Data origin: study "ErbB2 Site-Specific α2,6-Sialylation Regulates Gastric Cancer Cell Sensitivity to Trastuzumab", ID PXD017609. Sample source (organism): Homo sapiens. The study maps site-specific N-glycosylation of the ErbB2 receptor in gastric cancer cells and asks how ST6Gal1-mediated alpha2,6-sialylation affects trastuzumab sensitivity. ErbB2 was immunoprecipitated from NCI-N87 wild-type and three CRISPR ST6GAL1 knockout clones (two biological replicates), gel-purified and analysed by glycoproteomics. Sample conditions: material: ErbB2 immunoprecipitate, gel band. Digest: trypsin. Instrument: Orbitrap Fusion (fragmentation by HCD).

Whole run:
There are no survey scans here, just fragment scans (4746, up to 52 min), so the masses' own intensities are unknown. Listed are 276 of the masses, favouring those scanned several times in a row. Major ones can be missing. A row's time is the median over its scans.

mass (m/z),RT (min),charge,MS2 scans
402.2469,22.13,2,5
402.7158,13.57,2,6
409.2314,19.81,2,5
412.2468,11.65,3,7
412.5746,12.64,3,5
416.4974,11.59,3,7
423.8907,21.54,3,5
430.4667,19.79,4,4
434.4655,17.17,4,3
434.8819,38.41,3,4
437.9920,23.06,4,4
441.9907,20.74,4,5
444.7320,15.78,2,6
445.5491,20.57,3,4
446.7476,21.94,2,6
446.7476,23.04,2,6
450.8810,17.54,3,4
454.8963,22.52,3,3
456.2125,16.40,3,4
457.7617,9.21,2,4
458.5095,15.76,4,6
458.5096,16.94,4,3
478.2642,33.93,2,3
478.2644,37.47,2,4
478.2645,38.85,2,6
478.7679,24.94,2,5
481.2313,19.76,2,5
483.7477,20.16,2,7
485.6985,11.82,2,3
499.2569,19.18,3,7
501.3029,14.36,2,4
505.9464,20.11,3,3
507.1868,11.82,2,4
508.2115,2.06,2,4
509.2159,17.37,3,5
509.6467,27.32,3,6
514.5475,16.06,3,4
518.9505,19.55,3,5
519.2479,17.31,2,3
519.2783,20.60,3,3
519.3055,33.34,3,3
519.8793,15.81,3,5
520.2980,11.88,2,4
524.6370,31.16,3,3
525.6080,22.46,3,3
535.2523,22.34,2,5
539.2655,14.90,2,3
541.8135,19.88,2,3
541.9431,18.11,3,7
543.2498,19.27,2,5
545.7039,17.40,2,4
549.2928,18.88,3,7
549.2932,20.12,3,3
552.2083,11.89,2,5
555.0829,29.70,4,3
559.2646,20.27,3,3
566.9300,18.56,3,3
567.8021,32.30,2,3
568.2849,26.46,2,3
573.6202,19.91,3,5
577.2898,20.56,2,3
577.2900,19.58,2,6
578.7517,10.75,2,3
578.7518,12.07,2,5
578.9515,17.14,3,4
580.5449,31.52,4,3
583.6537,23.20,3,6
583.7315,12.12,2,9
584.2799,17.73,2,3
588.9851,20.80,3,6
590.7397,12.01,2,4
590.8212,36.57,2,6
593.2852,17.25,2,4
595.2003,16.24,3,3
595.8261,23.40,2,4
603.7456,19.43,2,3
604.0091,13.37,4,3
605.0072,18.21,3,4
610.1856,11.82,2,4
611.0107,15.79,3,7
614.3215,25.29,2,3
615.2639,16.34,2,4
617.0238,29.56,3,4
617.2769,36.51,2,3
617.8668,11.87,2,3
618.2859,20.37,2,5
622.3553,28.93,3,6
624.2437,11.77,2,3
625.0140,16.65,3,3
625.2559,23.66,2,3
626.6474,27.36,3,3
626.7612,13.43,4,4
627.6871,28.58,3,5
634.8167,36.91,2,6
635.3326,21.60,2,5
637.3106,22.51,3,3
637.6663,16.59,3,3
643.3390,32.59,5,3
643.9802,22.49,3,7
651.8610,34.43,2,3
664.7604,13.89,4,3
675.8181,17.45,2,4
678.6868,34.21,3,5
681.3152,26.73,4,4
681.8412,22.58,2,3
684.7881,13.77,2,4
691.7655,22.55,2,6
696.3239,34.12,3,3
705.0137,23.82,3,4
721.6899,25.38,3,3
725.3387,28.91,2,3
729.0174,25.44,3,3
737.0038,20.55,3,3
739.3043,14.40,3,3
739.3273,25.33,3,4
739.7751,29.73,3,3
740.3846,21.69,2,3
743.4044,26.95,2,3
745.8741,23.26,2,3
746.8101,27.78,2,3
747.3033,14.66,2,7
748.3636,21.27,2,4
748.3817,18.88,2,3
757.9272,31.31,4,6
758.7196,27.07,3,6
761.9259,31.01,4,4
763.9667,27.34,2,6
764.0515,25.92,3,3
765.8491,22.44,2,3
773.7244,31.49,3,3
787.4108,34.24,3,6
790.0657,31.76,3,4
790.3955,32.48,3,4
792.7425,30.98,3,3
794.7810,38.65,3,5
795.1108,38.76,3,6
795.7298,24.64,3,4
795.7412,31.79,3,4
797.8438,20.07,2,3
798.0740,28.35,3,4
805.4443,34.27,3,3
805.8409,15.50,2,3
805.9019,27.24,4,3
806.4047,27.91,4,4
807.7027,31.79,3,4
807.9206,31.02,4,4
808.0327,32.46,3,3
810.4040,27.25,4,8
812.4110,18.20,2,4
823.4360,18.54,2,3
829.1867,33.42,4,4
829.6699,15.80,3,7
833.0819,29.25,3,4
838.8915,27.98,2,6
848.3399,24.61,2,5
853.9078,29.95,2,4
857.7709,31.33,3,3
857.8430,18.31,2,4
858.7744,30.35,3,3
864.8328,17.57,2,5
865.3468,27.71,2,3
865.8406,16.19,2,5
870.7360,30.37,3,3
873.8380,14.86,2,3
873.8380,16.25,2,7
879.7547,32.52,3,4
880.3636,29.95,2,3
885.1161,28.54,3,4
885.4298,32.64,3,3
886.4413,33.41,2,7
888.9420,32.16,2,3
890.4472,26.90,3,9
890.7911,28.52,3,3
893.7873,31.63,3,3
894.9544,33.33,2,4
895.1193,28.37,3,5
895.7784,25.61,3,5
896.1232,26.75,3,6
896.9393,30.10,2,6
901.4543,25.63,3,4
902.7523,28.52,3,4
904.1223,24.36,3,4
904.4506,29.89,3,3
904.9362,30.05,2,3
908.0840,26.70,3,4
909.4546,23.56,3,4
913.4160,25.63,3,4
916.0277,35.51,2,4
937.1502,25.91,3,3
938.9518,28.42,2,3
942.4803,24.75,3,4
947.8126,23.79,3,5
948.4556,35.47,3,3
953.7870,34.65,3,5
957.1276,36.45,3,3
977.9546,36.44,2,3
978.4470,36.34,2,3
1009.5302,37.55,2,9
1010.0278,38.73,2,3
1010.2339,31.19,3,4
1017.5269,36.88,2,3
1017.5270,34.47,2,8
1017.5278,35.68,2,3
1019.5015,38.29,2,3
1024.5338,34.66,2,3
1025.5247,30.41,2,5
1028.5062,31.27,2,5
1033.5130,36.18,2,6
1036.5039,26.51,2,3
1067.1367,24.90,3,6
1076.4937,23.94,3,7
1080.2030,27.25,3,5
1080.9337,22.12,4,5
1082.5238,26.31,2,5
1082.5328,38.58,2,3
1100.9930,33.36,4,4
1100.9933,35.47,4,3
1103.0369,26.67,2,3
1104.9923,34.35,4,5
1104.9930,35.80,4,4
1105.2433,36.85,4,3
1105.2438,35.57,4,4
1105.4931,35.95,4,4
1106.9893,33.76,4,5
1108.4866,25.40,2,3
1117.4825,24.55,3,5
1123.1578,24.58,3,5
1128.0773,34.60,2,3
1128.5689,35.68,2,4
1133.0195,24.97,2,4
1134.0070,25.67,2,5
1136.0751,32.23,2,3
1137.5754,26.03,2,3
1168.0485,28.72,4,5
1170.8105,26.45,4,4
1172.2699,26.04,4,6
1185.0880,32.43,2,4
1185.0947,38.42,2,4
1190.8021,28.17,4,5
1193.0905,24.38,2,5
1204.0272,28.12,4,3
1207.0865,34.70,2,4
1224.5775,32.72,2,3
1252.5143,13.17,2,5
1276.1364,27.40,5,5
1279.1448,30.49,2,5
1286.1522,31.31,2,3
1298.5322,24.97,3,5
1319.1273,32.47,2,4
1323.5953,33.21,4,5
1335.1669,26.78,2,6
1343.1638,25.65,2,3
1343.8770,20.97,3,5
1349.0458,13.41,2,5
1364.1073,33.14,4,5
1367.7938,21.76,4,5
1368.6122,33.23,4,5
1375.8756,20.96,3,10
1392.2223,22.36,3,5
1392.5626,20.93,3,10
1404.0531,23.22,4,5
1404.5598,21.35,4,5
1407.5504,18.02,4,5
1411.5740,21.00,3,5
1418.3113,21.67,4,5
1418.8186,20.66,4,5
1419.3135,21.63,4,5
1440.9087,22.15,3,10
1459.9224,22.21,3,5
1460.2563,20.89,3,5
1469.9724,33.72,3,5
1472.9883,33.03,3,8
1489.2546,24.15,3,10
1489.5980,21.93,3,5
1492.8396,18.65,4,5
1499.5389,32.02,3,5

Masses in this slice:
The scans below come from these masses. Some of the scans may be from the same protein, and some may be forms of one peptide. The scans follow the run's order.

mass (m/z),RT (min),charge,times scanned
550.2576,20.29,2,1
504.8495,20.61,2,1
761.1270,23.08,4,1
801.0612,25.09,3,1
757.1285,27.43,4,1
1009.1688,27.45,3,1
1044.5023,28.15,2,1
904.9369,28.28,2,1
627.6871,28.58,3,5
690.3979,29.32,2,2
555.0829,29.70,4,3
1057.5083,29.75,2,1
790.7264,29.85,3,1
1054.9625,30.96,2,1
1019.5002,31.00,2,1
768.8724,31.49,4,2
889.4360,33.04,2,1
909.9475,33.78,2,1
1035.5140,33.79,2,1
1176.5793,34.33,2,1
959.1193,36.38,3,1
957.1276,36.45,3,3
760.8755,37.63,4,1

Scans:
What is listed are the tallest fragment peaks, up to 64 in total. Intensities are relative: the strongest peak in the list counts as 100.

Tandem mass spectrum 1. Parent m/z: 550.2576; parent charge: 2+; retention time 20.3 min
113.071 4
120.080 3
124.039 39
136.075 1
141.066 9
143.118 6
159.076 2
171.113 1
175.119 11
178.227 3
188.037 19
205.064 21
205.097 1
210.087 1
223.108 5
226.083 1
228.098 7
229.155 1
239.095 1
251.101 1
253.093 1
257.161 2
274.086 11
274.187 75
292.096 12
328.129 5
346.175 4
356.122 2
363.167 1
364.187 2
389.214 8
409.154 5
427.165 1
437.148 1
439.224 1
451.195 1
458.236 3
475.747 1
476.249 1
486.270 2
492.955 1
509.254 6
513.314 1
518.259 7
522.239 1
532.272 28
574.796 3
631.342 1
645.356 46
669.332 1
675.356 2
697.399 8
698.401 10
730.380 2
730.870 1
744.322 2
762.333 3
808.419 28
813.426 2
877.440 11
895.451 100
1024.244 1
Proposed sequence: GM[Oxidation]SYLE[Methyl]DVR
Match confidence: probable, 90%
Close rivals: none in contention
From: Receptor tyrosine-protein kinase erbB-2 (ERBB2, P04626)
Marked peaks: 895.451 [y7] | 274.187 [y2] | 645.356 [y5] | 808.419 [y6] | 532.272 [y4] | 205.064 [b2] | 292.096 [b3] | 175.119 [y1] | 274.086 [b3-H2O] | 877.440 [y7-H2O] | 141.066 [b2-CH4SO] | 389.214 [y3] | 228.098 [b3-CH4SO] | 518.259 [precursor-CH4SO(2+)] | 223.108 [SY-CO internal] | 346.175 [SYL-H2O internal] | 762.333 [b7-CH4SO] | 257.161 [y2-NH3] | 364.187 [SYL internal] | 251.101 [SY internal] | 136.075 [Y immonium] | 439.224 [y7-H2O(2+)] | 437.148 [b4-H2O]

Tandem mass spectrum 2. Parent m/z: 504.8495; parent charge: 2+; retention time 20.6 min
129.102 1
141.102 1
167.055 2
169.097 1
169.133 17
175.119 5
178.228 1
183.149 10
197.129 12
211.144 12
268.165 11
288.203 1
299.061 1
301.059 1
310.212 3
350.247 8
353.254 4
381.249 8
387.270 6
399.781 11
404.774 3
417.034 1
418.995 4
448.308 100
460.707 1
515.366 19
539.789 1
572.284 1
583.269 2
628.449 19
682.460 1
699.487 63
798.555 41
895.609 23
Proposed sequence: IPVAIKVLR
Match confidence: confident, 99%
Close rivals: none in contention
From: Receptor tyrosine-protein kinase erbB-2 (ERBB2, P04626)
Marked peaks: 448.308 [y8(2+)] | 699.487 [y6] | 798.555 [y7] | 895.609 [y8] | 515.366 [y4] | 628.449 [y5] | 169.133 [PV-CO internal] | 197.129 [PV internal] | 211.144 [b2] | 399.781 [y7(2+)] | 268.165 [PVA internal] | 183.149 [a2] | 381.249 [b4] | 350.247 [y6(2+)] | 387.270 [y3] | 175.119 [y1] | 353.254 [a4] | 310.212 [b3] | 288.203 [y2] | 682.460 [y6-NH3]

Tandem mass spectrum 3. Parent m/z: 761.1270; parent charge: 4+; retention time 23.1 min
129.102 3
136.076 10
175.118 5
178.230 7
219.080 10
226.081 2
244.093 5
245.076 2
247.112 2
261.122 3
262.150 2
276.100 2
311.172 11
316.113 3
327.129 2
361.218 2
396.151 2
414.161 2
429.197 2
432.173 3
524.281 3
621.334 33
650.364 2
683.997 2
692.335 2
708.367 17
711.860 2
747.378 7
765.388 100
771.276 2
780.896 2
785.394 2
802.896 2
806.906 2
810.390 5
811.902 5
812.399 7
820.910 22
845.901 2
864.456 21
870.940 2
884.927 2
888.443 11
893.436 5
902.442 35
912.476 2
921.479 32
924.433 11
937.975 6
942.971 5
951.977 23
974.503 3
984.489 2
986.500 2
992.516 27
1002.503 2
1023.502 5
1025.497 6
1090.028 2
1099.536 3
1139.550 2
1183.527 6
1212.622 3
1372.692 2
Proposed sequence: ENTSPKANKEILDEAYVM[Oxidation]AGVGSPYVSR
Match confidence: confident, 99%
Close rivals: none in contention
From: Receptor tyrosine-protein kinase erbB-2 (ERBB2, P04626)
Marked peaks: 765.388 [y7] | 902.442 [b16(2+)] | 621.334 [y5] | 921.479 [y9] | 992.516 [y10] | 951.977 [b17(2+)] | 820.910 [b15(2+)] | 864.456 [y8] | 708.367 [y6] | 311.172 [y5(2+)] | 136.076 [Y immonium] | 219.080 [M[Oxidation]A internal] | 747.378 [y7-H2O] | 812.399 [b15-NH3(2+)] | 1025.497 [b18(2+)] | 175.118 [y1] | 893.436 [b16-H2O(2+)] | 811.902 [b15-H2O(2+)] | 244.093 [b2] | 942.971 [b17-H2O(2+)] | 432.173 [b4] | 974.503 [y10-H2O] | 1212.622 [b11] | 316.113 [DEA internal] | 1099.536 [b10] | 261.122 [PY internal] | 524.281 [y4] | 414.161 [b4-H2O] | 785.394 [b14(2+)] | 262.150 [y2] | 711.860 [b13-H2O(2+)] | 429.197 [LDEA internal] | 245.076 [DE internal] | 327.129 [b3-H2O] | 276.100 [M[Oxidation]AG internal] | 247.112 [VM[Oxidation] internal] | 1139.550 [y11] | 361.218 [y3] | 683.997 [b18(3+)] | 226.081 [b2-H2O] | 692.335 [y13-H2O(2+)]

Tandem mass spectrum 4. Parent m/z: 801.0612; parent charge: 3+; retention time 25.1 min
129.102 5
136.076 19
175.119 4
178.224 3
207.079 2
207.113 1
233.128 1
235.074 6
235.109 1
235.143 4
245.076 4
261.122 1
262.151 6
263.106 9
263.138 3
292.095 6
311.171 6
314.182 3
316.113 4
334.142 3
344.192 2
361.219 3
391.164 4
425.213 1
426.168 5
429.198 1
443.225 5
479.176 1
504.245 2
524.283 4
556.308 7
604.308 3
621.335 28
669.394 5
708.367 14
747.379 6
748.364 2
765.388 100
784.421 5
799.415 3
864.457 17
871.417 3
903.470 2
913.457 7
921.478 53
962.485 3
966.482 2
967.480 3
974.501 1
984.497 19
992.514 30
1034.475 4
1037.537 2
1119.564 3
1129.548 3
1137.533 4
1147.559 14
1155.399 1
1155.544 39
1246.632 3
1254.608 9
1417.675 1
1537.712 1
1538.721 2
Compared with scan 3, the neutral mass is about 640.32 Da lighter. Shared peaks include scan 3's y4, y5, y5(2+), y6, y7, y8, y9 and y10.
Proposed sequence: ANKEILDEAYVM[Dioxidation]AGVGSPYVSR
Match confidence: probable, 90%
Close rivals: none in contention
From: Receptor tyrosine-protein kinase erbB-2 (ERBB2, P04626)
Marked peaks: 765.388 [y7] | 921.478 [y9] | 1155.544 [y11] | 992.514 [y10] | 621.335 [y5] | 136.076 [Y immonium] | 984.497 [b9] | 864.457 [y8] | 708.367 [y6] | 1147.559 [b10] | 1254.608 [y12] | 263.106 [VM[Dioxidation] internal] | 556.308 [b5] | 913.457 [b8] | 747.379 [y7-H2O] | 292.095 [M[Dioxidation]AG internal] | 262.151 [y2] | 311.171 [y5(2+)] | 235.074 [M[Dioxidation]A internal] | 784.421 [b7] | 426.168 [YVM[Dioxidation] internal] | 443.225 [b4] | 669.394 [b6] | 391.164 [VM[Dioxidation]AG internal] | 1137.533 [y11-H2O] | 235.143 [YV-CO internal] | 245.076 [DE internal] | 524.283 [y4] | 316.113 [DEA internal] | 175.119 [y1] | 1246.632 [b11] | 361.219 [y3] | 967.480 [b9-NH3] | 604.308 [y5-NH3] | 334.142 [VM[Dioxidation]A internal] | 1129.548 [b10-H2O] | 263.138 [YV internal] | 1119.564 [a10] | 314.182 [b3] | 748.364 [y7-NH3] | 1538.721 [b14 isotope] | 966.482 [b9-H2O] | 207.079 [M[Dioxidation]A-CO internal] | 903.470 [y9-H2O] | 344.192 [y3-NH3] | 429.198 [LDEA internal] | 425.213 [b4-H2O] | 479.176 [DEAY internal] | 261.122 [PY internal] | 1537.712 [b14] | 233.128 [PY-CO internal] | 974.501 [y10-H2O] | 235.109 [AY internal] | 1417.675 [y13] | 207.113 [AY-CO internal]

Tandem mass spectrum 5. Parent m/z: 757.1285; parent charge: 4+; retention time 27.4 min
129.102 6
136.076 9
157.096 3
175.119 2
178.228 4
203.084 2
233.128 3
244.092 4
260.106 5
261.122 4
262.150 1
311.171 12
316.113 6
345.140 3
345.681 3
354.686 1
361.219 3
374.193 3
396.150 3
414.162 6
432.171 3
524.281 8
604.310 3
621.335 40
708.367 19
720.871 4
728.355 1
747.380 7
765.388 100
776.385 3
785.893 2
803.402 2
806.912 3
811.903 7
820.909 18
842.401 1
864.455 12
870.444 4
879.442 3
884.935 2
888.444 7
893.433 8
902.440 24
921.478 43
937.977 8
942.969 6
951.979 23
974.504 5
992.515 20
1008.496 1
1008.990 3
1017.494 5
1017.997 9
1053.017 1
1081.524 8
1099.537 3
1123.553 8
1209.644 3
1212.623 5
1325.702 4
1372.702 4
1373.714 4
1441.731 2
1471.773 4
Against scan 3, this peptide measures about 15.99 Da lighter. Recurring here: scan 3's y4, y5, y5(2+), y6, y7, y8, y9 and y10. Shifted by that mass, divided by the ion's charge: that scan's b18(2+) to 1017.494, y11 to 1123.553.
Proposed sequence: ENTSPKANKEILDEAYVMAGVGSPYVSR
Match confidence: confident, 99%
Close rivals: none in contention
From: Receptor tyrosine-protein kinase erbB-2 (ERBB2, P04626)
Marked peaks: 765.388 [y7] | 921.478 [y9] | 621.335 [y5] | 902.440 [b16(2+)] | 951.979 [b17(2+)] | 992.515 [y10] | 708.367 [y6] | 820.909 [b15(2+)] | 864.455 [y8] | 311.171 [y5(2+)] | 136.076 [Y immonium] | 1017.997 [b18(2+) isotope] | 1123.553 [y11] | 1081.524 [b20(2+)] | 524.281 [y4] | 893.433 [b16-H2O(2+)] | 747.380 [y7-H2O] | 811.903 [b15-H2O(2+)] | 942.969 [b17-H2O(2+)] | 414.162 [b4-H2O] | 316.113 [DEA internal] | 129.102 [GV-CO internal] | 1017.494 [b18(2+)] | 260.106 [MAG internal] | 974.504 [y10-H2O] | 1212.623 [b11] | 720.871 [b13(2+)] | 261.122 [PY internal] | 244.092 [b2] | 1325.702 [b12] | 345.140 [b3] | 345.681 [y6-H2O(2+)] | 361.219 [y3] | 1008.990 [b18-NH3(2+)] | 157.096 [GV internal] | 374.193 [y7-H2O(2+)] | 1099.537 [b10] | 604.310 [y5-NH3] | 233.128 [PY-CO internal] | 432.171 [b4] | 776.385 [b14-H2O(2+)] | 203.084 [MA internal] | 175.119 [y1] | 842.401 [b8] | 354.686 [y6(2+)] | 262.150 [y2] | 728.355 [b7] | 1008.496 [b18-H2O(2+)] | 1053.017 [b19(2+)]

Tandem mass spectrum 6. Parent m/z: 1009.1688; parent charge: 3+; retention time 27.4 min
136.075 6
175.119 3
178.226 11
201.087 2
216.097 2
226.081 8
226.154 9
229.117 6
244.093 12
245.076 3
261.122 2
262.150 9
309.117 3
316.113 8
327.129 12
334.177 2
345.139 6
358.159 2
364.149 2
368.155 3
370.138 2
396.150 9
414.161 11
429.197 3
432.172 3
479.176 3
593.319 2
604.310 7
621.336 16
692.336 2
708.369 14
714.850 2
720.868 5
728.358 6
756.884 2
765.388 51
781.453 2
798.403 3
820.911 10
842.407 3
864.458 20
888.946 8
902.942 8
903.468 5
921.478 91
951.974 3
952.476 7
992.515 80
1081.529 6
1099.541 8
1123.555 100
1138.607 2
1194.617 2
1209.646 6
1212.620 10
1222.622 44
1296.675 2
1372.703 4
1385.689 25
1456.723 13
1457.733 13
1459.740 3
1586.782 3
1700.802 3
The same neutral mass as scan 5, at another charge and at about the same time. Shared peaks include that scan's y2, y5, y6, y7, y8, y9, y10 and y11.
Proposed sequence: ENTSPKANKEILDEAYVMAGVGSPYVSR
Match confidence: confident, 99%
Close rivals: none in contention
From: Receptor tyrosine-protein kinase erbB-2 (ERBB2, P04626)
Marked peaks: 1123.555 [y11] | 921.478 [y9] | 992.515 [y10] | 765.388 [y7] | 1222.622 [y12] | 1385.689 [y13] | 864.458 [y8] | 621.336 [y5] | 708.369 [y6] | 1457.733 [y14 isotope] | 1456.723 [y14] | 327.129 [b3-H2O] | 244.093 [b2] | 414.161 [b4-H2O] | 820.911 [b15(2+)] | 1212.620 [b11] | 226.154 [PK internal] | 262.150 [y2] | 316.113 [DEA internal] | 1099.541 [b10] | 226.081 [b2-H2O] | 952.476 [b9-H2O] | 604.310 [y5-NH3] | 345.139 [b3] | 728.358 [b7] | 1081.529 [b20(2+)] | 136.075 [Y immonium] | 229.117 [LD internal] | 720.868 [b13(2+)] | 903.468 [y9-H2O] | 245.076 [DE internal] | 429.197 [LDEA internal] | 479.176 [DEAY internal] | 1700.802 [y16] | 175.119 [y1] | 842.407 [b8] | 951.974 [b17(2+)] | 432.172 [b4] | 334.177 [AYV internal] | 261.122 [PY internal] | 1194.617 [b11-H2O] | 364.149 [EAY internal] | 358.159 [LDE internal] | 216.097 [a2] | 201.087 [EA internal]

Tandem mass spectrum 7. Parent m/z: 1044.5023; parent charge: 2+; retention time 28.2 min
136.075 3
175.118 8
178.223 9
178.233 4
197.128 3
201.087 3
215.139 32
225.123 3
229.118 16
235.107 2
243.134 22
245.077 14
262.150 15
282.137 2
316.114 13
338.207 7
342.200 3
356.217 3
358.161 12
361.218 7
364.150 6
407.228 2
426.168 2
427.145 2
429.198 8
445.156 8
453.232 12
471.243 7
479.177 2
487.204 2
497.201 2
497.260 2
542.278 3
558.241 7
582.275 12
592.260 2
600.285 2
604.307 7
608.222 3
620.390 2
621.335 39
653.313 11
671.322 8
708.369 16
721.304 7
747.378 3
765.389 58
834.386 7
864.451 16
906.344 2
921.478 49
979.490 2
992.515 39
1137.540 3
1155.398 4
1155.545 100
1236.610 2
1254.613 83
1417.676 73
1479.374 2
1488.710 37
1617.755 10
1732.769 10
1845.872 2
Relative to scan 4, this peptide measures about 313.17 Da lighter. Recurring here: that scan's y6, y7, y8, y9, y10, y11, y12 and y13. Shifted by that mass: that scan's b5 to 243.134 (b2 here), b6 to 356.217 (b3 here), b7 to 471.243 (b4 here), b8 to 600.285 (b5 here), b9 to 671.322 (b6 here).
Proposed sequence: EILDEAYVM[Dioxidation]AGVGSPYVSR
Match confidence: probable, 90%
Close rivals: none in contention
From: Receptor tyrosine-protein kinase erbB-2 (ERBB2, P04626)
Marked peaks: 1155.545 [y11] | 1254.613 [y12] | 1417.676 [y13] | 765.389 [y7] | 921.478 [y9] | 621.335 [y5] | 992.515 [y10] | 1488.710 [y14] | 215.139 [a2] | 243.134 [b2] | 864.451 [y8] | 229.118 [LD internal] | 708.369 [y6] | 262.150 [y2] | 245.077 [DE internal] | 316.114 [DEA internal] | 582.275 [b5-H2O] | 358.161 [LDE internal] | 453.232 [b4-H2O] | 653.313 [b6-H2O] | 1617.755 [y15] | 1732.769 [y16] | 175.118 [y1] | 429.198 [LDEA internal] | 671.322 [b6] | 604.307 [y5-NH3] | 471.243 [b4] | 834.386 [b7] | 338.207 [b3-H2O] | 361.218 [y3] | 364.150 [EAY internal] | 1137.540 [y11-H2O] | 747.378 [y7-H2O] | 136.075 [Y immonium] | 356.217 [b3] | 342.200 [ILD internal] | 201.087 [EA internal] | 225.123 [b2-H2O] | 1845.872 [y17] | 600.285 [b5] | 479.177 [DEAY internal] | 235.107 [AY internal] | 1236.610 [y12-H2O] | 426.168 [YVM[Dioxidation] internal]

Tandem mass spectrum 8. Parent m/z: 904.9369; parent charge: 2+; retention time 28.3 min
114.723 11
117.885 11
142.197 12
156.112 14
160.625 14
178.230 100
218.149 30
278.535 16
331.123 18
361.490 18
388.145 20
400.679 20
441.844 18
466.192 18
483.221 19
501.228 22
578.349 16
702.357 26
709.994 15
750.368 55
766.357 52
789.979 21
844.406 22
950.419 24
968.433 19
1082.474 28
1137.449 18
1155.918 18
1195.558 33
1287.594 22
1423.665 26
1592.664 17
Proposed sequence: LGSQDLLNW[Dioxidation]C[Carbamidomethyl]MQIAK
Match confidence: probable, 85%
Close rivals: something else (unlikely, 15%)
From: Receptor tyrosine-protein kinase erbB-2 (ERBB2, P04626)
Marked peaks: 750.368 [y6] | 1195.558 [y9] | 218.149 [y2] | 1082.474 [y8] | 1423.665 [y11] | 501.228 [b5] | 388.145 [GSQD internal] | 968.433 [y7] | 483.221 [b5-H2O] | 331.123 [SQD internal]

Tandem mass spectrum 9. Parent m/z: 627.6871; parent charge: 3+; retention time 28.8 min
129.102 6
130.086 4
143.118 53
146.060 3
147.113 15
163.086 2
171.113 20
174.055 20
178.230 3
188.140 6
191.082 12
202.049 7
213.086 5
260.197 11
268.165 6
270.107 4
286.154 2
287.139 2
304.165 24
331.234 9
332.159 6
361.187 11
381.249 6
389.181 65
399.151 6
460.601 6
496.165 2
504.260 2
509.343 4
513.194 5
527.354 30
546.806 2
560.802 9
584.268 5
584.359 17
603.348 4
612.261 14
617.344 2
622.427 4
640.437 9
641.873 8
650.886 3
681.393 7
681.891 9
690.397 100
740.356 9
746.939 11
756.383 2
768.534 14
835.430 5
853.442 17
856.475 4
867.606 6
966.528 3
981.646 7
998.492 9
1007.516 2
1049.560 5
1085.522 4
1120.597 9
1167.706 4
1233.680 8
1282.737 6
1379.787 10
Proposed sequence: GIW[Dioxidation]IPDGENVKIPVAIK
Match confidence: probable, 90%
Close rivals: none in contention
From: Receptor tyrosine-protein kinase erbB-2 (ERBB2, P04626)
Marked peaks: 690.397 [y13(2+)] | 389.181 [b3] | 143.118 [a2] | 527.354 [y5] | 304.165 [IW[Dioxidation]-CO internal] | 171.113 [b2] | 584.359 [y11(2+)] | 147.113 [y1] | 768.534 [y7] | 612.261 [PDGENV internal] | 746.939 [y14(2+)] | 260.197 [y2] | 361.187 [a3] | 1379.787 [y13] | 640.437 [y6] | 681.891 [y13-NH3(2+)] | 331.234 [y3] | 641.873 [y12(2+)] | 981.646 [y9] | 681.393 [y13-H2O(2+)] | 268.165 [PVA internal] | 399.151 [PDGE internal] | 332.159 [IW[Dioxidation] internal] | 381.249 [IPVA internal] | 1282.737 [y12] | 129.102 [y1-H2O] | 867.606 [y8] | 213.086 [PD internal] | 513.194 [PDGEN internal] | 130.086 [y1-NH3] | 1167.706 [y11] | 270.107 [PDG internal]

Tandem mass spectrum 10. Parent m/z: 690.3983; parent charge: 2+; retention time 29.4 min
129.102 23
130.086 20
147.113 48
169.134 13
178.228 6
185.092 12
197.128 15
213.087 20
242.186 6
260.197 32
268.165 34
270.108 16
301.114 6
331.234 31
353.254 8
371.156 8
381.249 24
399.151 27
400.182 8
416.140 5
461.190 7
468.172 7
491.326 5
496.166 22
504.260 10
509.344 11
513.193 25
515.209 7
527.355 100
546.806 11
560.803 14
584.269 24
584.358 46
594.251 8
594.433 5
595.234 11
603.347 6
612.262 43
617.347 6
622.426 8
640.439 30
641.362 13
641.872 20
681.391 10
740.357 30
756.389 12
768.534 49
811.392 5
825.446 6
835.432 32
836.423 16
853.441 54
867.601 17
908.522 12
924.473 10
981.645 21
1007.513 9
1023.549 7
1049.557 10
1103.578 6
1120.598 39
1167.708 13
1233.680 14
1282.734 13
Compared with scan 9, this peptide measures about 501.26 Da lighter. Recurring here: that scan's y6, y7, y8, y9, y11, y11(2+), y12 and y12(2+).
Proposed sequence: PDGENVKIPVAIK
Match confidence: confident, 99%
Close rivals: none in contention
From: Receptor tyrosine-protein kinase erbB-2 (ERBB2, P04626)
Marked peaks: 527.355 [y5] | 853.441 [b8] | 768.534 [y7] | 147.113 [y1] | 584.358 [y11(2+)] | 612.262 [b6] | 1120.598 [b11] | 268.165 [PVA internal] | 260.197 [y2] | 835.432 [b8-H2O] | 331.234 [y3] | 640.439 [y6] | 740.357 [b7] | 399.151 [b4] | 513.193 [b5] | 584.269 [a6] | 381.249 [IPVA internal] | 129.102 [y1-H2O] | 496.166 [b5-NH3] | 981.645 [y9] | 130.086 [y1-NH3] | 213.087 [b2] | 641.872 [y12(2+)] | 867.601 [y8] | 270.108 [b3] | 197.128 [PV internal] | 560.803 [b11(2+)] | 1233.680 [b12] | 1282.734 [y12] | 169.134 [PV-CO internal] | 1167.708 [y11] | 185.092 [a2] | 595.234 [b6-NH3] | 681.391 [precursor-H2O(2+)] | 1049.557 [b10] | 594.251 [b6-H2O] | 371.156 [a4] | 400.182 [GENV internal] | 825.446 [a8] | 242.186 [y2-H2O] | 301.114 [GEN internal] | 617.347 [b12(2+)] | 1103.578 [b11-NH3] | 491.326 [y9(2+)] | 416.140 [DGEN internal]

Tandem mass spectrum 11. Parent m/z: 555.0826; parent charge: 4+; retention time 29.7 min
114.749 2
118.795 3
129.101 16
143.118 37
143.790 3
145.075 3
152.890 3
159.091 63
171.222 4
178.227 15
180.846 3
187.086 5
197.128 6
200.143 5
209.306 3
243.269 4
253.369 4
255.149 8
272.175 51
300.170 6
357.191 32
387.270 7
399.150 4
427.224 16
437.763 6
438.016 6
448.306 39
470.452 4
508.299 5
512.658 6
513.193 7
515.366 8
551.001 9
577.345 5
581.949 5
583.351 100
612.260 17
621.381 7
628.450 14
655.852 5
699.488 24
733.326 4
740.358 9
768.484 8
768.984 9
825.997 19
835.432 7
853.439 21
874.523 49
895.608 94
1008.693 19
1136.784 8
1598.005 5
Compared with scan 2, this peptide measures about 1208.62 Da heavier. Recurring here: that scan's y3, y4, y5, y6, y8 and y8(2+).
Proposed sequence: GIWIPDGENVKIPVAIKVLR
Match confidence: confident, 99%
Close rivals: none in contention
From: Receptor tyrosine-protein kinase erbB-2 (ERBB2, P04626)
Marked peaks: 583.351 [y16(3+)] | 895.608 [y8] | 159.091 [W immonium] | 272.175 [IW-CO internal] | 874.523 [y16(2+)] | 448.306 [y8(2+)] | 143.118 [a2] | 357.191 [b3] | 699.488 [y6] | 1008.693 [y9] | 825.997 [y15(2+)] | 612.260 [PDGENV internal] | 628.450 [y5] | 768.984 [y14(2+) isotope] | 551.001 [y15(3+)] | 515.366 [y4] | 768.484 [y14(2+)] | 1136.784 [y10] | 387.270 [y3] | 513.193 [PDGEN internal] | 197.128 [PV internal] | 512.658 [y14(3+)] | 300.170 [IW internal] | 399.150 [PDGE internal]

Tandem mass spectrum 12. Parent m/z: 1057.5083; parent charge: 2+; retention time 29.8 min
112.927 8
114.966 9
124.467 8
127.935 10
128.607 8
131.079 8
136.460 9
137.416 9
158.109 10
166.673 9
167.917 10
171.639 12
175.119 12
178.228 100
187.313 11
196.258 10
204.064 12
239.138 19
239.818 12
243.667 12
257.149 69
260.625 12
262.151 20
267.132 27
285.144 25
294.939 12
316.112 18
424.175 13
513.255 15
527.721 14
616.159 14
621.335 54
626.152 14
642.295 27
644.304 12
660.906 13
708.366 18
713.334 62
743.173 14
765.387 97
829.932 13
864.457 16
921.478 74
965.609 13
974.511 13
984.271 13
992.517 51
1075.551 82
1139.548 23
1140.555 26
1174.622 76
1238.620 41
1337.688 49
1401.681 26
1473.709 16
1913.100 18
Relative to scan 3, this peptide measures about 927.48 Da lighter. Recurring here: that scan's y2, y5, y6, y7, y8, y9, y10 and y11. Shifted by that mass: that scan's b11 to 285.144 (b2 here).
Proposed sequence: [Acetyl]-EILDEAYVM[Oxidation]AGVGSPYVSR
Match confidence: probable, 90%
Close rivals: none in contention
From: Receptor tyrosine-protein kinase erbB-2 (ERBB2, P04626)
Marked peaks: 765.387 [y7] | 1075.551 [y11-CH4SO] | 1174.622 [y12-CH4SO] | 921.478 [y9] | 257.149 [a2] | 713.334 [b6] | 621.335 [y5] | 992.517 [y10] | 1337.688 [y13-CH4SO] | 1238.620 [y12] | 642.295 [b5] | 267.132 [b2-H2O] | 1401.681 [y13] | 1140.555 [y11 isotope] | 285.144 [b2] | 1139.548 [y11] | 262.151 [y2] | 316.112 [DEA internal] | 708.366 [y6] | 864.457 [y8] | 513.255 [b4] | 974.511 [y10-H2O] | 175.119 [y1]

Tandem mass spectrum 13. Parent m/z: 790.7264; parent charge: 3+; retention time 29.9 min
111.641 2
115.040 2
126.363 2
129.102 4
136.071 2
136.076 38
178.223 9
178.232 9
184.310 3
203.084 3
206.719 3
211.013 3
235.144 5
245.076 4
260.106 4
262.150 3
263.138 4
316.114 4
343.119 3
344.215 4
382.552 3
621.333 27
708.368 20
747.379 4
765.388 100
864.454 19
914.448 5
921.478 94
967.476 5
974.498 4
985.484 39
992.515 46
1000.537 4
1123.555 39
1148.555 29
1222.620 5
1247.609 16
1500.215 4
Relative to scan 4, the neutral mass is about 31.00 Da lighter. The peaks in common include that scan's y2, y5, y6, y7, y8, y9 and y10.
Proposed sequence: AN[Deamidated]KEILDEAYVMAGVGSPYVSR
Match confidence: probable, 90%
Close rivals: none in contention
From: Receptor tyrosine-protein kinase erbB-2 (ERBB2, P04626)
Marked peaks: 765.388 [y7] | 921.478 [y9] | 992.515 [y10] | 1123.555 [y11] | 985.484 [b9] | 136.076 [Y immonium] | 1148.555 [b10] | 621.333 [y5] | 708.368 [y6] | 864.454 [y8] | 1247.609 [b11] | 235.144 [YV-CO internal] | 914.448 [b8] | 967.476 [b9-H2O] | 1222.620 [y12] | 260.106 [MAG internal] | 263.138 [YV internal] | 974.498 [y10-H2O] | 316.114 [DEA internal] | 747.379 [y7-H2O] | 245.076 [DE internal] | 203.084 [MA internal] | 262.150 [y2]

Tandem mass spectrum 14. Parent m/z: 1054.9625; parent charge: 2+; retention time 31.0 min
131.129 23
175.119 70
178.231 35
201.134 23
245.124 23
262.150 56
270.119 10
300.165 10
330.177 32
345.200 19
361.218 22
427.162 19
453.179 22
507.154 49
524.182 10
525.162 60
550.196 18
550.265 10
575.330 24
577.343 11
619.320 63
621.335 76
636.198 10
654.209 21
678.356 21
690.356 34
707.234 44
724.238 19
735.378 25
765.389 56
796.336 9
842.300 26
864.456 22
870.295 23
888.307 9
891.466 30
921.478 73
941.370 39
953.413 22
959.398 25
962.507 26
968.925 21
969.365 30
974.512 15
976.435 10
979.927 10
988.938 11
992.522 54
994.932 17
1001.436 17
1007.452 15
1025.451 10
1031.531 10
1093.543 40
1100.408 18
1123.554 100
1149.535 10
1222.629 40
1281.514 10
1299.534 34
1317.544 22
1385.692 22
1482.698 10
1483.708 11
Compared with scan 7, the neutral mass is about 20.92 Da heavier. The peaks in common include scan 7's y1, y2, y3, y5, y7, y8, y9 and y10.
Proposed sequence: EILDEAYVMAGVGSPYVSR plus an iron(III) ion in place of three protons (+52.911 Da), site not determined
Match confidence: probable, 90%
Close rivals: none in contention
From: Receptor tyrosine-protein kinase erbB-2 (ERBB2, P04626)
Marked peaks: 1123.554 [y11] | 621.335 [y5] | 921.478 [y9] | 175.119 [y1] | 765.389 [y7] | 262.150 [y2] | 992.522 [y10] | 1222.629 [y12] | 690.356 [y6-H2O] | 245.124 [y2-NH3] | 1385.692 [y13] | 361.218 [y3] | 864.456 [y8] | 724.238 [b6] | 974.512 [y10-H2O]

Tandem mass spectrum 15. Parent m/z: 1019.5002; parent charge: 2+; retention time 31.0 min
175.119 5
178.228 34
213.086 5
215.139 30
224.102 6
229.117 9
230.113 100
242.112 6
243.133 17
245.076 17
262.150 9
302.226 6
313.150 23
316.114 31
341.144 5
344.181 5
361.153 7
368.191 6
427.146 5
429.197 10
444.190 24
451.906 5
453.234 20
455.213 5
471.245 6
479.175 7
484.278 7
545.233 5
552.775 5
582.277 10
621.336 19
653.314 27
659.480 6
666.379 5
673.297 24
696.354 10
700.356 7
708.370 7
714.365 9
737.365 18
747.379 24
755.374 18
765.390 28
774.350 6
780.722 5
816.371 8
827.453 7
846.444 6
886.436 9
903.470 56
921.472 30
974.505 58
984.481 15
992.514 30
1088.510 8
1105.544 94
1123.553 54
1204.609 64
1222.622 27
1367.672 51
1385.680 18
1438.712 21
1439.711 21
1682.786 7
Proposed sequence: EILDEAYVMAGVGS[Dehydrated]PYVSR
Match confidence: possible, 40%
Close rivals: something else (possible, 60%)
From: Receptor tyrosine-protein kinase erbB-2 (ERBB2, P04626), if the peptide is right
Marked peaks: 1105.544 [y11] | 1204.609 [y12] | 974.505 [y10] | 903.470 [y9] | 1367.672 [y13] | 316.114 [DEA internal] | 215.139 [a2] | 653.314 [b6-H2O] | 747.379 [y7] | 1439.711 [y14 isotope] | 1438.712 [y14] | 453.234 [b4-H2O] | 621.336 [y5] | 245.076 [DE internal] | 243.133 [b2] | 429.197 [LDEA internal] | 582.277 [b5-H2O] | 886.436 [y9-NH3] | 262.150 [y2] | 229.117 [LD internal] | 816.371 [b7-H2O] | 1088.510 [y11-NH3] | 1682.786 [y16] | 479.175 [DEAY internal] | 471.245 [b4] | 224.102 [GS[Dehydrated]P internal] | 846.444 [y8] | 175.119 [y1]

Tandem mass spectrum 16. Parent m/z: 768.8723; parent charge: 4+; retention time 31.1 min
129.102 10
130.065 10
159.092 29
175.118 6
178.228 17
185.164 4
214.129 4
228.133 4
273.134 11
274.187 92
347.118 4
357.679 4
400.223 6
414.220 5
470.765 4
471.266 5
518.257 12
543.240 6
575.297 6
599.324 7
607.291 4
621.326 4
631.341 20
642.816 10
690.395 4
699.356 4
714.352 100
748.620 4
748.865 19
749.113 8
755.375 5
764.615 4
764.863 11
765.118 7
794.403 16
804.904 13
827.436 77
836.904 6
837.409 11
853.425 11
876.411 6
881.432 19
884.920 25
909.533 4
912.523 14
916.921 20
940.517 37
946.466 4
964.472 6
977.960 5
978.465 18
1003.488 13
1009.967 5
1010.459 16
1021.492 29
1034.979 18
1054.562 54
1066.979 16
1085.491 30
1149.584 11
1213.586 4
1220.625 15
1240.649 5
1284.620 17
Proposed sequence: GRLGSQDLLNWC[Carbamidomethyl]M[Oxidation]QIAKGM[Oxidation]SYLEDVR
Match confidence: confident, 99%
Close rivals: none in contention
From: Receptor tyrosine-protein kinase erbB-2 (ERBB2, P04626)
Marked peaks: 714.352 [b7] | 274.187 [y2] | 827.436 [b8] | 1054.562 [b10] | 940.517 [b9] | 1085.491 [y9] | 1021.492 [y9-CH4SO] | 159.092 [W immonium] | 884.920 [y15-CH4SO(2+)] | 631.341 [y5] | 916.921 [y15(2+)] | 881.432 [y7] | 1034.979 [y17-CH4SO(2+)] | 1284.620 [y11] | 794.403 [y6] | 1066.979 [y17(2+)] | 1010.459 [y8-H2O] | 1220.625 [y11-CH4SO] | 912.523 [a9] | 804.904 [y14-CH4SO(2+)] | 518.257 [y4] | 764.863 [precursor-NH3(4+) isotope] | 837.409 [y14(2+) isotope] | 1149.584 [y10-CH4SO] | 642.816 [y11(2+)] | 599.324 [b6] | 765.118 [precursor-NH3(4+) 2nd isotope] | 575.297 [y10-CH4SO(2+)] | 175.118 [y1] | 836.904 [y14(2+)] | 964.472 [y8-CH4SO] | 1009.967 [y16(2+)] | 1240.649 [b11] | 471.266 [b5] | 414.220 [b8(2+)] | 977.960 [y16-CH4SO(2+)] | 1213.586 [y10] | 699.356 [y12(2+)] | 607.291 [y10(2+)] | 347.118 [WC[Carbamidomethyl] internal] | 470.765 [b9(2+)] | 357.679 [b7(2+)] | 214.129 [b2] | 764.615 [precursor-NH3(4+)] | 228.133 [LN internal]

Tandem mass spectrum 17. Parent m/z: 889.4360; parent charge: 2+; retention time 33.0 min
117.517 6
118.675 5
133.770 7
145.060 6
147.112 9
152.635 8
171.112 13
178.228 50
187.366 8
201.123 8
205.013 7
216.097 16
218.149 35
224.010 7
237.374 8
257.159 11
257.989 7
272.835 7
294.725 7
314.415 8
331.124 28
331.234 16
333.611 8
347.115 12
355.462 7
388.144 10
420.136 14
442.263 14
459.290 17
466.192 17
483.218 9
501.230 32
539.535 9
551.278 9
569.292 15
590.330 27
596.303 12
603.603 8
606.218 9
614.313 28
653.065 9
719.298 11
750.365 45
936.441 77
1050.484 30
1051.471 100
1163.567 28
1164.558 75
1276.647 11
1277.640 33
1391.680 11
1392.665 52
Compared with scan 8, the neutral mass is about 31.00 Da lighter. Shared peaks include scan 8's b5, y2 and y6. Shifted by that mass: that scan's y8 to 1051.471, y9 to 1164.558, y11 to 1392.665.
Proposed sequence: LGSQDLLN[Deamidated]WC[Carbamidomethyl]MQIAK
Match confidence: confident, 98%
Close rivals: none in contention
From: Receptor tyrosine-protein kinase erbB-2 (ERBB2, P04626)
Marked peaks: 1051.471 [y8] | 936.441 [y7] | 1164.558 [y9] | 1392.665 [y11] | 750.365 [y6] | 218.149 [y2] | 1277.640 [y10] | 501.230 [b5] | 614.313 [b6] | 331.124 [SQD internal] | 590.330 [y5] | 459.290 [y4] | 331.234 [y3] | 216.097 [SQ internal] | 442.263 [y4-NH3] | 420.136 [C[Carbamidomethyl]MQ internal] | 171.112 [b2] | 347.115 [WC[Carbamidomethyl] internal] | 596.303 [b6-H2O] | 388.144 [GSQD internal] | 147.112 [y1] | 606.218 [WC[Carbamidomethyl]MQ internal] | 483.218 [b5-H2O] | 201.123 [y2-NH3] | 145.060 [GS internal]

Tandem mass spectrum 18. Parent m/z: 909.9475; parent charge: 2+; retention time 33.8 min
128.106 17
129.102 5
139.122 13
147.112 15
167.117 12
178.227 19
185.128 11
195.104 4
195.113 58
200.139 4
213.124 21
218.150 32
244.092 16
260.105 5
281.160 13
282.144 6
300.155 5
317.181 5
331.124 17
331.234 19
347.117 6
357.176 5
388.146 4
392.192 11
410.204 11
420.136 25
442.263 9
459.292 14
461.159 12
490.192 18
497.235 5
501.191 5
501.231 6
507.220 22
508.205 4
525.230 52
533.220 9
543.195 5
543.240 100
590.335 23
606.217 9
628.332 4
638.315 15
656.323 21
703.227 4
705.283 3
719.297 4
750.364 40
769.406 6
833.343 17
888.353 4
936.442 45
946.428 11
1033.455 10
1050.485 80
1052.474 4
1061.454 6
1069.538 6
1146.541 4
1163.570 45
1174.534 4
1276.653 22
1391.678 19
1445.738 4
Relative to scan 17, this peptide measures about 41.02 Da heavier. Shared peaks include that scan's y1, y2, y3, y4, y5, y6 and y7.
Proposed sequence: [Acetyl]-LGSQDLLNWC[Carbamidomethyl]MQIAK
Match confidence: likely, 65%
Close rivals: something else (unlikely, 35%)
From: Receptor tyrosine-protein kinase erbB-2 (ERBB2, P04626), if the peptide is right
Marked peaks: 543.240 [b5] | 1050.485 [y8] | 195.113 [b2-H2O] | 525.230 [b5-H2O] | 1163.570 [y9] | 936.442 [y7] | 750.364 [y6] | 218.150 [y2] | 420.136 [C[Carbamidomethyl]MQ internal] | 590.335 [y5] | 1276.653 [y10] | 213.124 [b2] | 656.323 [b6] | 331.234 [y3] | 1391.678 [y11] | 331.124 [SQD internal] | 128.106 [a1] | 244.092 [QD internal] | 147.112 [y1] | 638.315 [b6-H2O] | 459.292 [y4] | 461.159 [NWC[Carbamidomethyl] internal] | 410.204 [b4-H2O] | 185.128 [a2] | 1033.455 [y8-NH3] | 533.220 [C[Carbamidomethyl]MQI internal] | 606.217 [WC[Carbamidomethyl]MQ internal] | 442.263 [y4-NH3] | 282.144 [b3-H2O] | 769.406 [b7] | 347.117 [WC[Carbamidomethyl] internal] | 1069.538 [b9] | 129.102 [y1-H2O] | 357.176 [QDL internal] | 300.155 [b3] | 260.105 [MQ internal] | 1146.541 [y9-NH3] | 628.332 [a6] | 200.139 [y2-H2O] | 388.146 [GSQD internal]

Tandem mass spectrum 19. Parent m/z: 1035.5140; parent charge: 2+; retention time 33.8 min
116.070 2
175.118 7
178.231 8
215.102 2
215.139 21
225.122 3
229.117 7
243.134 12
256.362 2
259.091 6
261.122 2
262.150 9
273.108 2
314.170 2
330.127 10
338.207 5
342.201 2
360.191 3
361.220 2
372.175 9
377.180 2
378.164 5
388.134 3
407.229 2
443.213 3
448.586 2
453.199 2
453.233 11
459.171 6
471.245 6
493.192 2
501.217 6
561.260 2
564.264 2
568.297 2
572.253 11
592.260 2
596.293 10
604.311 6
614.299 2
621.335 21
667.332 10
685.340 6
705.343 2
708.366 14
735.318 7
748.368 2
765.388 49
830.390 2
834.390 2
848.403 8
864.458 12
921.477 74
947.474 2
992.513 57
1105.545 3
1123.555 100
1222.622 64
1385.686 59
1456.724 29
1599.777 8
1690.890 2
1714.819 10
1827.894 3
Relative to scan 7, this peptide measures about 17.98 Da lighter. Recurring here: that scan's y2, y3, y5, y6, y7, y8, y9 and y10. Moved by the same mass: scan 7's y15 to 1599.777, y16 to 1714.819, y17 to 1827.894.
Proposed sequence: EILDE[Methyl]AYVMAGVGSPYVSR
Match confidence: probable, 90%
Close rivals: none in contention
From: Receptor tyrosine-protein kinase erbB-2 (ERBB2, P04626)
Marked peaks: 1123.555 [y11] | 921.477 [y9] | 1222.622 [y12] | 1385.686 [y13] | 992.513 [y10] | 765.388 [y7] | 1456.724 [y14] | 215.139 [a2] | 621.335 [y5] | 708.366 [y6] | 243.134 [b2] | 864.458 [y8] | 453.233 [b4-H2O] | 596.293 [b5-H2O] | 667.332 [b6-H2O] | 1714.819 [y16] | 330.127 [DE[Methyl]A internal] | 372.175 [LDE[Methyl] internal] | 262.150 [y2] | 848.403 [b7] | 1599.777 [y15] | 175.118 [y1] | 229.117 [LD internal] | 259.091 [DE[Methyl] internal] | 604.311 [y5-NH3] | 685.340 [b6] | 471.245 [b4] | 338.207 [b3-H2O] | 378.164 [E[Methyl]AY internal] | 225.122 [b2-H2O] | 360.191 [PYV internal] | 1827.894 [y17] | 443.213 [LDE[Methyl]A internal] | 1105.545 [y11-H2O] | 748.368 [y7-NH3] | 830.390 [b7-H2O] | 261.122 [PY internal] | 947.474 [b8] | 215.102 [E[Methyl]A internal] | 493.192 [DE[Methyl]AY internal] | 614.299 [b5] | 342.201 [ILD internal] | 361.220 [y3]

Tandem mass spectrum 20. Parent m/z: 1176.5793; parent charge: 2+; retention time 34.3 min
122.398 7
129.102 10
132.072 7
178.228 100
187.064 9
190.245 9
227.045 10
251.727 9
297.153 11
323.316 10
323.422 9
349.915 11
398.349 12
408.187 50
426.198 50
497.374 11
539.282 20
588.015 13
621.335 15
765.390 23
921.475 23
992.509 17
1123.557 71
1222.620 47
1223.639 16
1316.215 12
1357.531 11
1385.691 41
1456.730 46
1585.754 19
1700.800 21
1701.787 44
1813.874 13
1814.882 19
Relative to scan 13, the neutral mass is about 18.01 Da lighter. Shared peaks include that scan's y5, y7, y9, y10, y11 and y12.
Proposed sequence: AN[Ammonia-loss]KEILDEAYVMAGVGSPYVSR
Match confidence: likely, 65%
Close rivals: something else (unlikely, 35%)
From: Receptor tyrosine-protein kinase erbB-2 (ERBB2, P04626), if the peptide is right
Marked peaks: 1123.557 [y11] | 408.187 [b4-H2O] | 426.198 [b4] | 1222.620 [y12] | 1456.730 [y14] | 1385.691 [y13] | 765.390 [y7] | 921.475 [y9] | 1700.800 [y16] | 539.282 [b5] | 1585.754 [y15] | 1814.882 [y17 isotope] | 992.509 [y10] | 621.335 [y5] | 1813.874 [y17] | 297.153 [b3]

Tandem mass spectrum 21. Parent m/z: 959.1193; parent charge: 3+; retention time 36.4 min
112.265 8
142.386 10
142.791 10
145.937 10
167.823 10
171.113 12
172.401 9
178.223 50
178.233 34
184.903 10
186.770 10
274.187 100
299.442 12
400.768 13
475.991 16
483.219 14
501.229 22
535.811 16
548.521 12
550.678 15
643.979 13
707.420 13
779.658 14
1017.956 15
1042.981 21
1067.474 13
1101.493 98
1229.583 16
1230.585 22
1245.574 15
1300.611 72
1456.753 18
Proposed sequence: LGSQDLLNWC[Carbamidomethyl]M[Oxidation]QIAKGM[Dioxidation]SYLEDVR
Match confidence: unlikely, 25%
Close rivals: LGSQDLLNW[Oxidation]C[Carbamidomethyl]MQIAKGM[Dioxidation]SYLEDVR (unlikely, 10%); something else (likely, 65%)
The doubt is over which residue is modified.
From: Receptor tyrosine-protein kinase erbB-2 (ERBB2, P04626), if the peptide is right
Marked peaks for the first candidate: 274.187 [y2] | 1101.493 [y9] | 1300.611 [y11] | 501.229 [b5] | 1230.585 [y10 isotope] | 1229.583 [y10] | 1245.574 [y20(2+)] | 1017.956 [y16(2+)] | 483.219 [b5-H2O] | 171.113 [b2]

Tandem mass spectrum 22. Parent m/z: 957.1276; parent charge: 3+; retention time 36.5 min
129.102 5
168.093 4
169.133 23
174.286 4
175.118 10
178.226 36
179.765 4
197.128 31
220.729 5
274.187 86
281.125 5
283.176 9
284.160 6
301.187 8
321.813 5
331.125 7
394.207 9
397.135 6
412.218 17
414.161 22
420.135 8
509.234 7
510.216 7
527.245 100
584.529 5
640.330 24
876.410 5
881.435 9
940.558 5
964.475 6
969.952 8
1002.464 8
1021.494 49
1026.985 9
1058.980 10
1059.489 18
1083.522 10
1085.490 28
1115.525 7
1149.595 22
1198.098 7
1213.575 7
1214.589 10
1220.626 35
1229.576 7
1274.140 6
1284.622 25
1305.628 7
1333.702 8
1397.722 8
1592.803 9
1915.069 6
Compared with scan 16, the neutral mass is about 203.10 Da lighter. Shared peaks include that scan's y1, y2, y7, y9 and y11.
Proposed sequence: [Delta:H(2)C(2)]-LGSQDLLNWC[Carbamidomethyl]MQIAKGM[Oxidation]SYLEDVR
Match confidence: probable, 90%
Close rivals: none in contention
From: Receptor tyrosine-protein kinase erbB-2 (ERBB2, P04626)
Marked peaks: 527.245 [b5] | 274.187 [y2] | 1021.494 [y9-CH4SO] | 1220.626 [y11-CH4SO] | 197.128 [b2] | 1085.490 [y9] | 1284.622 [y11] | 640.330 [b6] | 169.133 [a2] | 1149.595 [y10-CH4SO] | 1059.489 [y17(2+) isotope] | 412.218 [b4] | 1058.980 [y17(2+)] | 175.118 [y1] | 1214.589 [b10 isotope] | 1083.522 [y18-CH4SO(2+)] | 1592.803 [y14-CH4SO] | 1026.985 [y17-CH4SO(2+)] | 881.435 [y7] | 394.207 [b4-H2O] | 420.135 [C[Carbamidomethyl]MQ internal] | 1333.702 [y12-CH4SO] | 331.125 [SQD internal] | 1213.575 [b10] | 509.234 [b5-H2O] | 1115.525 [y18(2+)] | 1229.576 [y20(2+)] | 510.216 [b5-NH3] | 964.475 [y8-CH4SO] | 284.160 [b3]

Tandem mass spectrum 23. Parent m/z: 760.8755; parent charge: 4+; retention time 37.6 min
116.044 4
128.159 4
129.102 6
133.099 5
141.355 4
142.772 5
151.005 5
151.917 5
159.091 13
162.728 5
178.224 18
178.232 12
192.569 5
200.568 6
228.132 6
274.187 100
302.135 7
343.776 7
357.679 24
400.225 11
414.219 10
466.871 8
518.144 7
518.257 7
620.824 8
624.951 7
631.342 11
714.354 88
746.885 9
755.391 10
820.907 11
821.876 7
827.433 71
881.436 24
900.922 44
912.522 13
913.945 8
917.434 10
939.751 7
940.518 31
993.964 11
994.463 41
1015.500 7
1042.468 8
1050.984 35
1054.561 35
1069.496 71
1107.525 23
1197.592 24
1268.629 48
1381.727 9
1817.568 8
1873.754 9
Compared with scan 16, this peptide measures about 31.99 Da lighter. The peaks in common include that scan's b8, b8(2+), b9, b10, y2, y4, y5 and y7. Moved by the same mass, divided by the ion's charge: scan 16's y14(2+) to 820.907, y15(2+) to 900.922, y16(2+) to 993.964, y17(2+) to 1050.984.
Proposed sequence: GRLGSQDLLNWC[Carbamidomethyl]MQIAKGMSYLEDVR
Match confidence: confident, 99%
Close rivals: none in contention
From: Receptor tyrosine-protein kinase erbB-2 (ERBB2, P04626)
Marked peaks: 274.187 [y2] | 714.354 [b7] | 827.433 [b8] | 1069.496 [y9] | 1268.629 [y11] | 900.922 [y15(2+)] | 994.463 [y8-H2O] | 1050.984 [y17(2+)] | 1054.561 [b10] | 940.518 [b9] | 881.436 [y7] | 357.679 [b7(2+)] | 1197.592 [y10] | 1107.525 [y18(2+)] | 159.091 [W immonium] | 912.522 [a9] | 820.907 [y14(2+)] | 631.342 [y5] | 993.964 [y16(2+)] | 414.219 [b8(2+)] | 755.391 [y13(2+)] | 620.824 [b11(2+)] | 1042.468 [y17-NH3(2+)] | 821.876 [b14-NH3(2+)] | 518.257 [y4] | 228.132 [LN internal]

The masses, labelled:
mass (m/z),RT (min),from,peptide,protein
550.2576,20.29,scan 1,GM[Oxidation]SYLE[Methyl]DVR,ERBB2
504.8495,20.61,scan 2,IPVAIKVLR,ERBB2
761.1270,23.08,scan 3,ENTSPKANKEILDEAYVM[Oxidation]AGVGSPYVSR,ERBB2
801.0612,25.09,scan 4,ANKEILDEAYVM[Dioxidation]AGVGSPYVSR,ERBB2
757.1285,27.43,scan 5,ENTSPKANKEILDEAYVMAGVGSPYVSR,ERBB2
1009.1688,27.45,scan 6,ENTSPKANKEILDEAYVMAGVGSPYVSR,ERBB2
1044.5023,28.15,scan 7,EILDEAYVM[Dioxidation]AGVGSPYVSR,ERBB2
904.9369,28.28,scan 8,LGSQDLLNW[Dioxidation]C[Carbamidomethyl]MQIAK,ERBB2
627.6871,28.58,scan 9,GIW[Dioxidation]IPDGENVKIPVAIK,ERBB2
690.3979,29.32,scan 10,PDGENVKIPVAIK,ERBB2
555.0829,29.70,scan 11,GIWIPDGENVKIPVAIKVLR,ERBB2
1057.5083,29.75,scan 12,[Acetyl]-EILDEAYVM[Oxidation]AGVGSPYVSR,ERBB2
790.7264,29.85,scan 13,AN[Deamidated]KEILDEAYVMAGVGSPYVSR,ERBB2
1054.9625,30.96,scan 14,"EILDEAYVMAGVGSPYVSR and an iron(III) ion in place of three protons (+52.911 Da), position not fixed by the fragments",ERBB2
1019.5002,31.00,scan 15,EILDEAYVMAGVGS[Dehydrated]PYVSR (only a guess),"ERBB2, if the peptide is right"
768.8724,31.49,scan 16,GRLGSQDLLNWC[Carbamidomethyl]M[Oxidation]QIAKGM[Oxidation]SYLEDVR,ERBB2
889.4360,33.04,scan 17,LGSQDLLN[Deamidated]WC[Carbamidomethyl]MQIAK,ERBB2
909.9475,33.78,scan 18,[Acetyl]-LGSQDLLNWC[Carbamidomethyl]MQIAK (uncertain),"ERBB2, if the peptide is right"
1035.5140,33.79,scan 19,EILDE[Methyl]AYVMAGVGSPYVSR,ERBB2
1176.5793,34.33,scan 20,AN[Ammonia-loss]KEILDEAYVMAGVGSPYVSR (uncertain),"ERBB2, if the peptide is right"
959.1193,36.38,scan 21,LGSQDLLNWC[Carbamidomethyl]M[Oxidation]QIAKGM[Dioxidation]SYLEDVR (only a guess),"ERBB2, if the peptide is right"
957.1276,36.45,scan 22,[Delta:H(2)C(2)]-LGSQDLLNWC[Carbamidomethyl]MQIAKGM[Oxidation]SYLEDVR,ERBB2
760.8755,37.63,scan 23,GRLGSQDLLNWC[Carbamidomethyl]MQIAKGMSYLEDVR,ERBB2

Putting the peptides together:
- Scans 1, 2, 3, 4, 5, 6, 7, 8, 9, 10, 11, 12, 13, 14, 16, 17, 19, 22 and 23: 11 peptides of Receptor tyrosine-protein kinase erbB-2 (ERBB2, P04626). These scans cover residues 737-784 and 815-840 of its 1255 residues. Scans 15, 18, 20 and 21 may belong here too.